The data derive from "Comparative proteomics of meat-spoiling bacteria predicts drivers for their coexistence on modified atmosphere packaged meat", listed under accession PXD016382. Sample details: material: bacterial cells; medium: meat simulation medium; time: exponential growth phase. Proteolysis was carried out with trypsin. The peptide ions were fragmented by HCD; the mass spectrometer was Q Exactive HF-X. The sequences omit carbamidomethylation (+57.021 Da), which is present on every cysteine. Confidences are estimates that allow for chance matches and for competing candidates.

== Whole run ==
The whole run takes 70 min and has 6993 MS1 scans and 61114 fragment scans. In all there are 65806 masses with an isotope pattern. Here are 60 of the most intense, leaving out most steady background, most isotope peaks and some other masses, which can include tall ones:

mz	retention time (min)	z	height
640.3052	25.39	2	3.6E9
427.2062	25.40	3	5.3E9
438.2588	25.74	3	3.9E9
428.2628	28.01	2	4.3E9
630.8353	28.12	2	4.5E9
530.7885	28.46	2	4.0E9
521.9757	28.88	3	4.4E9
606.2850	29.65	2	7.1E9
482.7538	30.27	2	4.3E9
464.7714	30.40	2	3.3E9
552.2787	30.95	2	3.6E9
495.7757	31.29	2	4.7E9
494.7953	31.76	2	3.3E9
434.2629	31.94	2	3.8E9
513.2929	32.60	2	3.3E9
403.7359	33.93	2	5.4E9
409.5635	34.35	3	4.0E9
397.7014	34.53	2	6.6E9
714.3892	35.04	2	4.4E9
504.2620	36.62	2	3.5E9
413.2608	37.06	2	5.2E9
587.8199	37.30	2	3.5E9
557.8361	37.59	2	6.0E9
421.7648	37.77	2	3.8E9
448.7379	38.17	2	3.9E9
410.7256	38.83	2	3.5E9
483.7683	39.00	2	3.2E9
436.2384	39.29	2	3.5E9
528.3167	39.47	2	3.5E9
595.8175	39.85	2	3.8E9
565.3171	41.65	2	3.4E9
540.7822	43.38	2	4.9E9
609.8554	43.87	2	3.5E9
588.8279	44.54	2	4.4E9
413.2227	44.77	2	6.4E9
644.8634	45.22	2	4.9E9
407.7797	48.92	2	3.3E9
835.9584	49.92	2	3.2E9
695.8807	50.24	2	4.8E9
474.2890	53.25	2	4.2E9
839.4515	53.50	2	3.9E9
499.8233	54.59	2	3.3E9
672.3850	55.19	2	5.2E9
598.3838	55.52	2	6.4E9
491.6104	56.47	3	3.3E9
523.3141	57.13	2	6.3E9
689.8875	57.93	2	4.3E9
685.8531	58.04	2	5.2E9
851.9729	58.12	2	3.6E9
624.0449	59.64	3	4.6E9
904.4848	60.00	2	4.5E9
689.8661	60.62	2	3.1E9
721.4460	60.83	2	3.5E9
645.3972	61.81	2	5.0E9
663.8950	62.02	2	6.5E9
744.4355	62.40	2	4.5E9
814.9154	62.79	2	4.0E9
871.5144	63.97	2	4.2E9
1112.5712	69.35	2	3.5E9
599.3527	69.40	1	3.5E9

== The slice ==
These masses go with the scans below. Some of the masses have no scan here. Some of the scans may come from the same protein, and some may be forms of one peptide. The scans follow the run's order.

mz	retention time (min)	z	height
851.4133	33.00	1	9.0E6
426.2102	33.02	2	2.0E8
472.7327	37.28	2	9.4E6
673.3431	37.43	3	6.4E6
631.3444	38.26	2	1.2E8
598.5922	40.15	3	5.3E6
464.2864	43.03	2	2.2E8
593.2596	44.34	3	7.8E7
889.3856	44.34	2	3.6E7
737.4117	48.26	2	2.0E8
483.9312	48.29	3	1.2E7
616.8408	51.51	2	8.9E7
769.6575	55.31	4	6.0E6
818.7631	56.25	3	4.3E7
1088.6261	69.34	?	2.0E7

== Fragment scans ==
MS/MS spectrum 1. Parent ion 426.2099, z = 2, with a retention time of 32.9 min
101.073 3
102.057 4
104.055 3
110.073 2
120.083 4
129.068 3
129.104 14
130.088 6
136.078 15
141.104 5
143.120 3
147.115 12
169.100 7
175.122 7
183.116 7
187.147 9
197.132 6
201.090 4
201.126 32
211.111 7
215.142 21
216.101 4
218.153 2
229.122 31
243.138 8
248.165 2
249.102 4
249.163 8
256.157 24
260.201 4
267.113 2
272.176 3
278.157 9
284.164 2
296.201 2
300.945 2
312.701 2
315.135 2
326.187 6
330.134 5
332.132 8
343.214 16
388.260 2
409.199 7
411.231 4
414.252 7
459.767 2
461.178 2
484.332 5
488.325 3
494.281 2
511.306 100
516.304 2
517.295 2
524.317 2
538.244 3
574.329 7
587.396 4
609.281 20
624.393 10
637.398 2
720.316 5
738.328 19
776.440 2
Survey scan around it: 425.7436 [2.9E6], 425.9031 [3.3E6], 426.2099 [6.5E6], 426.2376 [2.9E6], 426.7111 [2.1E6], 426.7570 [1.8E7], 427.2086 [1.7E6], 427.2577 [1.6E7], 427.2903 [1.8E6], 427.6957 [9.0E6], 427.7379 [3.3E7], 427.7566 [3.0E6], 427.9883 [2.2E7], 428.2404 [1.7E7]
Interpretation: IEAEMMK
Conf.: secure, 99%
Alternatives: none
Protein: Threonine--tRNA ligase (thrS, A0A2R7ZZW9)
What each peak is:
- immonium E, 102.057
- immonium M, 104.055
- y1-H2O, 129.104
- y1-NH3, 130.088
- y1, 147.115
- a2, 215.142
- b2, 243.138
- y2, 278.157
- internal-EAE, 330.134
- internal-AEM, 332.132
- y3, 409.199
- internal-EAEM, 461.178
- y4, 538.244
- y5, 609.281
- y6-H2O, 720.316
- y6, 738.328

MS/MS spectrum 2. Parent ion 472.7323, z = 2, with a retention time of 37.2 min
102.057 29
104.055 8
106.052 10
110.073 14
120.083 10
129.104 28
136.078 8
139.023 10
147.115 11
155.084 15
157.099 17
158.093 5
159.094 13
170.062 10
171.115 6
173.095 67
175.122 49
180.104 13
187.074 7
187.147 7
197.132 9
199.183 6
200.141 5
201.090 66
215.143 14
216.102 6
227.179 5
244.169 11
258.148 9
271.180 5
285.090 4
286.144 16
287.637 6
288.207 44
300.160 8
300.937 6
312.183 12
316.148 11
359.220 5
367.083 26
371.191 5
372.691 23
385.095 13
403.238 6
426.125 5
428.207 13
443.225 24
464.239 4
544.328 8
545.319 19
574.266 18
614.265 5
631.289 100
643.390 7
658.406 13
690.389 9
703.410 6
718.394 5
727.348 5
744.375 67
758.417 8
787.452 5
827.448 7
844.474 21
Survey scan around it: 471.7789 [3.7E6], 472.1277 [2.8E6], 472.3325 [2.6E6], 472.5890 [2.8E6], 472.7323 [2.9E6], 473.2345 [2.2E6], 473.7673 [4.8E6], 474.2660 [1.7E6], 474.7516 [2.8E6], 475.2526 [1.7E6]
Interpretation: AELGMMHR
Conf.: secure, 99%
Alternatives: none
Protein: Threonine--tRNA ligase (thrS, A0A2R7ZZW9)
What each peak is:
- immonium E, 102.057
- immonium M, 104.055
- immonium H, 110.073
- y1-NH3, 158.093
- internal-LG, 171.115
- a2, 173.095
- y1, 175.122
- b2, 201.090
- y4 2+, 287.637
- internal-ELG, 300.160
- y2, 312.183
- y5 2+, 316.148
- y6 2+, 372.691
- y7-H2O 2+, 428.207
- y3, 443.225
- y4, 574.266
- y5-NH3, 614.265
- y5, 631.289
- y6-NH3, 727.348
- y6, 744.375

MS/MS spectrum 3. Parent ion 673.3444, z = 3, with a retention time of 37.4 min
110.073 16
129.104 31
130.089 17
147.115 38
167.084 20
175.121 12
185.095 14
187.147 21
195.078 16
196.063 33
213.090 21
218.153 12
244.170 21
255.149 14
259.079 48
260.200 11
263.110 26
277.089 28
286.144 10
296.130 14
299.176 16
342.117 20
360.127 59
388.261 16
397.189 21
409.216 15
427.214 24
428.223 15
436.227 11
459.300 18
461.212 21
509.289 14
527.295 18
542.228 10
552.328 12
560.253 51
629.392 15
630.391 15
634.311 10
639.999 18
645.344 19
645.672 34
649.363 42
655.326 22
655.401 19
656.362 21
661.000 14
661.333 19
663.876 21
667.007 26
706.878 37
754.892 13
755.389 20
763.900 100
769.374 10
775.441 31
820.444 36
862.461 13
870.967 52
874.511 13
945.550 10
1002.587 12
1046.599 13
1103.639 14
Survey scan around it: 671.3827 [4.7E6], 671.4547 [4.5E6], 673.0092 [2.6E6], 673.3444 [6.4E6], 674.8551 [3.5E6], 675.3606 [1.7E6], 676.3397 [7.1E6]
Interpretation: EM[Oxidation]TLNDGHTFVRPDQIK with an M+1 precursor
Conf.: secure, 99%
Alternatives: none
Protein: Threonine--tRNA ligase (thrS, A0A2R7ZZW9)
What each peak is:
- immonium H, 110.073
- y1-H2O, 129.104
- y1-NH3, 130.089
- y1, 147.115
- b2-CH4SO, 213.090
- b2-H2O, 259.079
- y2, 260.200
- b2, 277.089
- b3-H2O, 360.127
- y3, 388.261
- y9 2+, 552.328
- y11 2+, 649.363
- parent-H2O 3+, 667.007
- y12 2+, 706.878
- y13-H2O 2+, 754.892
- y13-NH3 2+, 755.389
- y13 2+, 763.900
- y14 2+, 820.444
- y15-NH3 2+, 862.461
- y15 2+, 870.967
- y8, 1002.587
- y9, 1103.639

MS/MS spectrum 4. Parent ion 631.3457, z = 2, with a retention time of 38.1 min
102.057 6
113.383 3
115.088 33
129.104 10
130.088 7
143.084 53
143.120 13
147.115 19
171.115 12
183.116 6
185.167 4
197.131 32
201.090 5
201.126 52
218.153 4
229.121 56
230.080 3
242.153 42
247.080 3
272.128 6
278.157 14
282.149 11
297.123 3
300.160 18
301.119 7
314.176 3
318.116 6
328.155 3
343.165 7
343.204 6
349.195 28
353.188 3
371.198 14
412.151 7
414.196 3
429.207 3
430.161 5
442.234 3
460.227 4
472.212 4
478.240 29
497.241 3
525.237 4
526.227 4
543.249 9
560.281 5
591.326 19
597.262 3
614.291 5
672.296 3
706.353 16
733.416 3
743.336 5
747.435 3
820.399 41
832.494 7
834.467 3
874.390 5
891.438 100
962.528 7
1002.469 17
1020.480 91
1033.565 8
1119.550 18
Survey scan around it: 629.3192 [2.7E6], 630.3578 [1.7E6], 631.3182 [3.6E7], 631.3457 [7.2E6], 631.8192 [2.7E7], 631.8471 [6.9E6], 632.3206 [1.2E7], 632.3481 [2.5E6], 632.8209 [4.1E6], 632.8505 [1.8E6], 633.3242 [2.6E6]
Interpretation: EVAAGSSTLDIAK
Conf.: secure, 99%
Alternatives: none
Protein: Threonine--tRNA ligase (thrS, A0A2R7ZZW9)
What each peak is:
- a1, 102.057
- y1-H2O, 129.104
- y1-NH3, 130.088
- y1, 147.115
- a2, 201.126
- y2, 218.153
- b2, 229.121
- b3-H2O, 282.149
- b3, 300.160
- a4, 343.204
- b4-H2O, 353.188
- b4, 371.198
- b6-H2O, 497.241
- y7, 747.435
- y8, 834.467
- y10, 962.528
- y11, 1033.565
Apparently also in the isolation window: AAVEANDIEAMK/2 at m/z 631.32, with b2 143.084, b3 242.153, y2 278.157, y3 349.195, b5 442.234, y4 478.240, y5 591.326, y6 706.353, y7 820.399, y8 891.438, y9 1020.480, y10 1119.550

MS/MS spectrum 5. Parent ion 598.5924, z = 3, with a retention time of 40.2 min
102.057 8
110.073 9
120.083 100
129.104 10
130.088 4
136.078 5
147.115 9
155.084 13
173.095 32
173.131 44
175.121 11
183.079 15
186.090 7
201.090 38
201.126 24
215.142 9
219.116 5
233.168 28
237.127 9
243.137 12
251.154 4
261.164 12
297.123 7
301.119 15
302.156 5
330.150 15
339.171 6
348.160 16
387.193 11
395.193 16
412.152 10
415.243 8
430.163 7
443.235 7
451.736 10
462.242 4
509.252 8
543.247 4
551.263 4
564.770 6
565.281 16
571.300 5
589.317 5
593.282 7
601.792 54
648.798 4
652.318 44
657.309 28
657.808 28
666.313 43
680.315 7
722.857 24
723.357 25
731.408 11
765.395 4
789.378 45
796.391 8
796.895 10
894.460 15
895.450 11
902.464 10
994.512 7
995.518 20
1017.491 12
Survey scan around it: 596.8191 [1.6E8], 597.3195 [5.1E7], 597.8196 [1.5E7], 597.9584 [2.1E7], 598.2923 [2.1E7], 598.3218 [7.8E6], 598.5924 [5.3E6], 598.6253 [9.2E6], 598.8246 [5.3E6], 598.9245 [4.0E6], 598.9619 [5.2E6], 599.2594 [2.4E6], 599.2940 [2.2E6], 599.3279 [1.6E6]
Interpretation: NTDKYFDDDAM[Oxidation]WEK
Conf.: uncertain, 60%
Alternatives: other - uncertain, 40%
Protein: Threonine--tRNA ligase (thrS, A0A2R7ZZW9), if the peptide is right
What each peak is:
- immonium F, 120.083
- y1-NH3, 130.088
- immonium Y, 136.078
- y1, 147.115
- y3, 462.242
- y5, 680.315

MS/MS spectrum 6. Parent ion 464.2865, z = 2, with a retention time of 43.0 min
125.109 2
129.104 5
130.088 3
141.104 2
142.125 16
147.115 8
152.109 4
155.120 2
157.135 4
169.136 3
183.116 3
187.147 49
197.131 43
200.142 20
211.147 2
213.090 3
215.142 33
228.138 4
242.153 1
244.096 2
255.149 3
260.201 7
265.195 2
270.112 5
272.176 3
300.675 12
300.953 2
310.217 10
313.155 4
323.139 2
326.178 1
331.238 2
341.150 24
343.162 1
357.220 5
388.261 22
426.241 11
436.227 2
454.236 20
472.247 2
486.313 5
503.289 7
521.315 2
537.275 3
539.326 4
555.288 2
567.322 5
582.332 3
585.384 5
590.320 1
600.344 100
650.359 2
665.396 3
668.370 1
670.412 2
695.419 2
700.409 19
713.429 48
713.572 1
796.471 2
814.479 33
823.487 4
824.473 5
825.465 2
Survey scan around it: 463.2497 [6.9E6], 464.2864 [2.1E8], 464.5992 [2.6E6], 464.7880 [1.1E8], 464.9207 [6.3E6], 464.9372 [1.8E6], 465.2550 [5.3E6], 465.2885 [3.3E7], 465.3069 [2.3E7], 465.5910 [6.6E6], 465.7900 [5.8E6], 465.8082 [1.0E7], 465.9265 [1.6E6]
Interpretation: ITLPDGAIK
Conf.: secure, 99%
Alternatives: none
Protein: Threonine--tRNA ligase (thrS, A0A2R7ZZW9)
What each peak is:
- y1-H2O, 129.104
- y1-NH3, 130.088
- y1, 147.115
- a2, 187.147
- b2-H2O, 197.131
- internal-LP, 211.147
- internal-PD, 213.090
- b2, 215.142
- internal-GAI, 242.153
- internal-DGA, 244.096
- y2, 260.201
- internal-PDG, 270.112
- y6 2+, 300.675
- b3-H2O, 310.217
- internal-LPD, 326.178
- y3, 331.238
- internal-PDGA, 341.150
- y7 2+, 357.220
- y4, 388.261
- internal-PDGAI, 454.236
- y5, 503.289
- y6-H2O, 582.332
- y6, 600.344
- b7-H2O, 650.359
- b7, 668.370
- y7-H2O, 695.419
- y7, 713.429
- y8-H2O, 796.471
- y8, 814.479

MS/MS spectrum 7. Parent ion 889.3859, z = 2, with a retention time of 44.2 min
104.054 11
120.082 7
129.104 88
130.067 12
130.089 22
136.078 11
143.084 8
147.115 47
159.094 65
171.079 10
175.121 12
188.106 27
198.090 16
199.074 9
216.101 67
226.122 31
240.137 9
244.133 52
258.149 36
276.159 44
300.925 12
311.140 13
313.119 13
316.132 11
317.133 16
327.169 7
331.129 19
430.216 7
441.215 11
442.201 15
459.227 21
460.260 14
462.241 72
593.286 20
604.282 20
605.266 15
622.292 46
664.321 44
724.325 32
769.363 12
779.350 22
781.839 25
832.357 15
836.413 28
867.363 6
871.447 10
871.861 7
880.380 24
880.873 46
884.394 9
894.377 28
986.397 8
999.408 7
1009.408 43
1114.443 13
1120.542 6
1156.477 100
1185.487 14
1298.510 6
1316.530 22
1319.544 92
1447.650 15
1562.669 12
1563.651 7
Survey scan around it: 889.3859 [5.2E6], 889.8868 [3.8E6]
Interpretation: NTDKYFDDDAMWEK
Conf.: secure, 99%
Alternatives: none
Protein: Threonine--tRNA ligase (thrS, A0A2R7ZZW9)
What each peak is:
- immonium M, 104.054
- immonium F, 120.082
- y1-H2O, 129.104
- y1-NH3, 130.089
- immonium Y, 136.078
- y1, 147.115
- immonium W, 159.094
- a2, 188.106
- b2-H2O, 198.090
- b2-NH3, 199.074
- b2, 216.101
- internal-DK, 244.133
- y2-H2O, 258.149
- y2, 276.159
- b3-H2O, 313.119
- internal-WE, 316.132
- b3, 331.129
- b4-H2O, 441.215
- b4-NH3, 442.201
- b4, 459.227
- y3, 462.241
- y4, 593.286
- b5-H2O, 604.282
- b5-NH3, 605.266
- b5, 622.292
- y5, 664.321
- y11 2+, 724.325
- b6, 769.363
- y6, 779.350
- y12 2+, 781.839
- y13 2+, 832.357
- b7-NH3, 867.363
- parent-H2O 2+, 880.380
- parent-NH3 2+, 880.873
- b7, 884.394
- y7, 894.377
- y8, 1009.408
- b9, 1114.443
- y9, 1156.477
- b10, 1185.487
- b11-H2O, 1298.510
- b11, 1316.530
- y10, 1319.544
- y11, 1447.650
- y12, 1562.669

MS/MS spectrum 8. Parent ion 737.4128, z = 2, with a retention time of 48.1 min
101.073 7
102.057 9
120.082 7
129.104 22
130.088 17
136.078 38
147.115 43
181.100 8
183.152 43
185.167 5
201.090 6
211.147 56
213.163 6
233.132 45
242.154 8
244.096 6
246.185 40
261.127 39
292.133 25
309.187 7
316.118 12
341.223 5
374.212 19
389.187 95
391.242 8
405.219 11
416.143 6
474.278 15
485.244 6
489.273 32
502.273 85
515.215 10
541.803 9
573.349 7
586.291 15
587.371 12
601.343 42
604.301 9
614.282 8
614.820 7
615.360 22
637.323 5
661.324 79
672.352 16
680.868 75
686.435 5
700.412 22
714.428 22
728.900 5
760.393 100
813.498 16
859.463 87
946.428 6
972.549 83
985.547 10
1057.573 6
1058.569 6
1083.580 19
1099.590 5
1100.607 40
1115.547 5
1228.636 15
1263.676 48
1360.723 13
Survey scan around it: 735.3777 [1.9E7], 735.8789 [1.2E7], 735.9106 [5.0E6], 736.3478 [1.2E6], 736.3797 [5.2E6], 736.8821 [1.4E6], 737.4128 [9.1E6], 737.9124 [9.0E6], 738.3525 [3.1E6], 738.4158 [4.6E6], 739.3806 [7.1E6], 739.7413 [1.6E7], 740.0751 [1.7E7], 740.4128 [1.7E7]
Interpretation: IPYQLVVGDNEVK
Conf.: secure, 99%
Alternatives: none
Protein: Threonine--tRNA ligase (thrS, A0A2R7ZZW9)
What each peak is:
- immonium Q, 101.073
- immonium E, 102.057
- y1-H2O, 129.104
- y1-NH3, 130.088
- immonium Y, 136.078
- y1, 147.115
- a2, 183.152
- internal-LV-CO, 185.167
- b2, 211.147
- internal-LV, 213.163
- internal-PY-CO, 233.132
- internal-QL, 242.154
- internal-NE, 244.096
- y2, 246.185
- internal-PY, 261.127
- internal-YQ, 292.133
- internal-QLV, 341.223
- b3, 374.212
- internal-PYQ, 389.187
- internal-YQL, 405.219
- internal-GDNE, 416.143
- a4, 474.278
- b4-NH3, 485.244
- y4, 489.273
- b4, 502.273
- y10-H2O 2+, 541.803
- y5-H2O, 586.291
- internal-PYQLV, 601.343
- y5, 604.301
- b5, 615.360
- y6, 661.324
- y12-NH3 2+, 672.352
- y12 2+, 680.868
- a6, 686.435
- internal-PYQLVV, 700.412
- b6, 714.428
- parent-NH3 2+, 728.900
- y7, 760.393
- b7, 813.498
- y8, 859.463
- y9, 972.549
- b9, 985.547
- y10-NH3, 1083.580
- b10, 1099.590
- y10, 1100.607
- b11, 1228.636
- y11, 1263.676
- y12, 1360.723

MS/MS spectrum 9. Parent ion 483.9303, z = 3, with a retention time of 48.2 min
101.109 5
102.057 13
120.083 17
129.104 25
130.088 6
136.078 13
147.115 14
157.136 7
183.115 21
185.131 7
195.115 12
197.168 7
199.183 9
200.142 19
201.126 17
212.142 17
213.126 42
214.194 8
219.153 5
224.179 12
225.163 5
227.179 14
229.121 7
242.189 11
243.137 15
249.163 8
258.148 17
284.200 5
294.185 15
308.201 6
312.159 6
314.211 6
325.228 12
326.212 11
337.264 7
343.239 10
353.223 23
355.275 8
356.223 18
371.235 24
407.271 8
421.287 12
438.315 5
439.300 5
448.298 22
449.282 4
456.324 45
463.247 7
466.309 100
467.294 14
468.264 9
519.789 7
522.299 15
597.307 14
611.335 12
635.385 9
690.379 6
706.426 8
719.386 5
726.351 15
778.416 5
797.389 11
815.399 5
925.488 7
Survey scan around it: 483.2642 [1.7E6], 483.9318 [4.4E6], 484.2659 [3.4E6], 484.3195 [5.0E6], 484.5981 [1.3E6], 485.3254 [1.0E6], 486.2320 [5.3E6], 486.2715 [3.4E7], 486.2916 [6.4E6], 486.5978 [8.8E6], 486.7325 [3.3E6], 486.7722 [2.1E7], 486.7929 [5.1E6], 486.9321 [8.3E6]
Interpretation: EVTREEALDLFK
Conf.: secure, 99%
Alternatives: none
Protein: Threonine--tRNA ligase (thrS, A0A2R7ZZW9)
What each peak is:
- immonium K, 101.109
- a1, 102.057
- immonium F, 120.083
- y1-H2O, 129.104
- y1-NH3, 130.088
- y1, 147.115
- a2, 201.126
- b2, 229.121
- y2, 294.185
- b3-H2O, 312.159
- y3, 407.271
- b4-H2O, 468.264
- y4, 522.299
- b5-H2O, 597.307
- y10 2+, 611.335
- y5, 635.385
- y6, 706.426
- b6-H2O, 726.351
- b7-H2O, 797.389
- b7, 815.399

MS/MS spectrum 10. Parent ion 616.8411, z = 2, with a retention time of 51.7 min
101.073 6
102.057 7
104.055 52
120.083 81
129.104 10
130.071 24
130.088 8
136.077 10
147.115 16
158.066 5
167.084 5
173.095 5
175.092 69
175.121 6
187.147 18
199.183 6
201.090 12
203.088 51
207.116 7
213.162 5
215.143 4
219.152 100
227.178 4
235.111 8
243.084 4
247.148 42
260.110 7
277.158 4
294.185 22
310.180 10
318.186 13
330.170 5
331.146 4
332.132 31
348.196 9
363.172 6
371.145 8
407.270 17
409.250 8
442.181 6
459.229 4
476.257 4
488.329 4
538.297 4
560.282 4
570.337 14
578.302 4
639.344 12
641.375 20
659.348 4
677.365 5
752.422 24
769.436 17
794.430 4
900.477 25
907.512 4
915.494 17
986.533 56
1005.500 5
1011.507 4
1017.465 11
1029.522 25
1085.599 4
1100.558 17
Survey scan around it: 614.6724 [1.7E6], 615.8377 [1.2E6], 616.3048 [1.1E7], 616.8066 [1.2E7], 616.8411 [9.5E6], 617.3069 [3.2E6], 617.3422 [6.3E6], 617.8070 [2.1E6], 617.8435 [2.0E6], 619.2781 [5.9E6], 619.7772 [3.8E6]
Interpretation: FVAYLTEVYK
Conf.: secure, 99%
Alternatives: none
Protein: Threonine--tRNA ligase (thrS, A0A2R7ZZW9)
What each peak is:
- immonium E, 102.057
- immonium F, 120.083
- y1-H2O, 129.104
- y1-NH3, 130.088
- immonium Y, 136.077
- y1, 147.115
- internal-LT-CO, 187.147
- internal-AY-CO, 207.116
- internal-LT, 215.143
- a2, 219.152
- internal-AY, 235.111
- b2, 247.148
- internal-YL, 277.158
- y2, 310.180
- b3, 318.186
- internal-TEV, 330.170
- internal-AYL, 348.196
- y3, 409.250
- y4, 538.297
- y5, 639.344
- y6, 752.422
- y7, 915.494
- y8, 986.533
- y9, 1085.599
Apparently also in the isolation window: MAEMQAYLFK/2 at m/z 616.31, with b2 203.088, y2 294.185, b3 332.132, y3 407.270, y4 570.337, y5 641.375, y6 769.436, y7 900.477, y8 1029.522, y9 1100.558

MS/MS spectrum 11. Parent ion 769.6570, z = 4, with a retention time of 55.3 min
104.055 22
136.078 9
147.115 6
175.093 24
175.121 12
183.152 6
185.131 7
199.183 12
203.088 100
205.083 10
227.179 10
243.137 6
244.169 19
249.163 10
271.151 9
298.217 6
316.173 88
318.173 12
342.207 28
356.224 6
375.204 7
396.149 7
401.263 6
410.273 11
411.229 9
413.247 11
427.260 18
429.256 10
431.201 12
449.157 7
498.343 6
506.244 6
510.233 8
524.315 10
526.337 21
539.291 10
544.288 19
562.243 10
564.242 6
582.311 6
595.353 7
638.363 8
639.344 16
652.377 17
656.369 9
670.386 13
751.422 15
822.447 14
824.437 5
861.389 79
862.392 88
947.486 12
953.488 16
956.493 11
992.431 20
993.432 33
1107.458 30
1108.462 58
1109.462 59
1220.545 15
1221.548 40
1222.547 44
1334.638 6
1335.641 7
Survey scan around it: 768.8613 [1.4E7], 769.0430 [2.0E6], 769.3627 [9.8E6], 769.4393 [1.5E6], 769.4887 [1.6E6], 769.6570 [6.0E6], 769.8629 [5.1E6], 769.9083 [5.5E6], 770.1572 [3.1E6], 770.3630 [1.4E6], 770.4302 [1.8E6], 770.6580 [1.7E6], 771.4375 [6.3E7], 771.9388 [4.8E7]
Interpretation: YITDKEISLGYQHVYTPIMANVDLYK with an M+1 precursor
Conf.: uncertain, 60%
Alternatives: other - uncertain, 40%
Protein: Threonine--tRNA ligase (thrS, A0A2R7ZZW9), if the peptide is right
What each peak is:
- immonium M, 104.055
- immonium Y, 136.078
- y1, 147.115
- a2, 249.163
- y7, 822.447
- b14 2+, 824.437
- b16-H2O 2+, 947.486
- y8, 953.488
- b16 2+, 956.493

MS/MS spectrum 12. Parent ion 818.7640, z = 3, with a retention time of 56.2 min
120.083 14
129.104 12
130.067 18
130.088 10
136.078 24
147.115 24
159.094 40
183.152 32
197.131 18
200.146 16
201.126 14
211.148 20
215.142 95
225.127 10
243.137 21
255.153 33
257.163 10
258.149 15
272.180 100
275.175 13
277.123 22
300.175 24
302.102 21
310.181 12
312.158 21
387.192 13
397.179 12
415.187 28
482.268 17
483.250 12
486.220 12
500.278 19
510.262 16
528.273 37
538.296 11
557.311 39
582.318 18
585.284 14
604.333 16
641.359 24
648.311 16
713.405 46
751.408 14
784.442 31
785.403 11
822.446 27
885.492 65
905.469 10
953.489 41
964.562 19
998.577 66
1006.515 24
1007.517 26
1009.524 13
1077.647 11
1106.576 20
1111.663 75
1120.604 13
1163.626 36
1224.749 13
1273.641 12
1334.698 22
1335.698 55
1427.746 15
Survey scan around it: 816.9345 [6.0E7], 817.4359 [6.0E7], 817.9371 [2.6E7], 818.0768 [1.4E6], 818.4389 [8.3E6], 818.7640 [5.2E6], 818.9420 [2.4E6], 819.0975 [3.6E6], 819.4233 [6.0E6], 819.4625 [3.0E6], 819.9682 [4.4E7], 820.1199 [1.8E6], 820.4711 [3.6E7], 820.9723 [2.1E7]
Interpretation: EISLGYQHVYTPIMANVDLYK
Conf.: secure, 99%
Alternatives: none
Protein: Threonine--tRNA ligase (thrS, A0A2R7ZZW9)
What each peak is:
- y1-H2O, 129.104
- y1-NH3, 130.088
- immonium Y, 136.078
- y1, 147.115
- a2, 215.142
- b2-H2O, 225.127
- b2, 243.137
- internal-SLG, 258.149
- y2, 310.181
- b3-H2O, 312.158
- b5-H2O, 482.268
- internal-GYQH, 486.220
- b5, 500.278
- y4, 538.296
- y10 2+, 582.318
- y6, 751.408
- y7, 822.446
- y8, 953.489
- y17 2+, 1006.515
- b9-H2O, 1009.524
- y19 2+, 1106.576
- y10, 1163.626
- b11-H2O, 1273.641
- y12, 1427.746

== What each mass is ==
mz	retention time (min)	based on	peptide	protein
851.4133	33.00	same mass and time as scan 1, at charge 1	IEAEMMK	thrS
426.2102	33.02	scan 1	IEAEMMK	thrS
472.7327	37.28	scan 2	AELGMMHR	thrS
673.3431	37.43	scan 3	EM[Oxidation]TLNDGHTFVRPDQIK with an M+1 precursor	thrS
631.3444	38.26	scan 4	EVAAGSSTLDIAK	thrS
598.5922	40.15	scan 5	NTDKYFDDDAM[Oxidation]WEK (uncertain)	thrS, if the peptide is right
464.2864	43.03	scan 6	ITLPDGAIK	thrS
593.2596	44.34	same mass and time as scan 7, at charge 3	NTDKYFDDDAMWEK	thrS
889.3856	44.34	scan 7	NTDKYFDDDAMWEK	thrS
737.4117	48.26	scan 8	IPYQLVVGDNEVK	thrS
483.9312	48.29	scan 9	EVTREEALDLFK	thrS
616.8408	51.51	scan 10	FVAYLTEVYK	thrS
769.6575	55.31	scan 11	YITDKEISLGYQHVYTPIMANVDLYK with an M+1 precursor (uncertain)	thrS, if the peptide is right
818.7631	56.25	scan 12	EISLGYQHVYTPIMANVDLYK	thrS
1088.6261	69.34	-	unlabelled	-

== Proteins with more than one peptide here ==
- Scans 1, 2, 3, 4, 6, 7, 8, 9, 10 and 12: 10 peptides of Threonine--tRNA ligase (thrS, A0A2R7ZZW9). These scans cover residues 6-27, 122-128, 140-151, 285-305, 358-365, 380-396, 429-442, 528-537 and 598-610 of its 645 residues. Scans 5 and 11 may belong here too.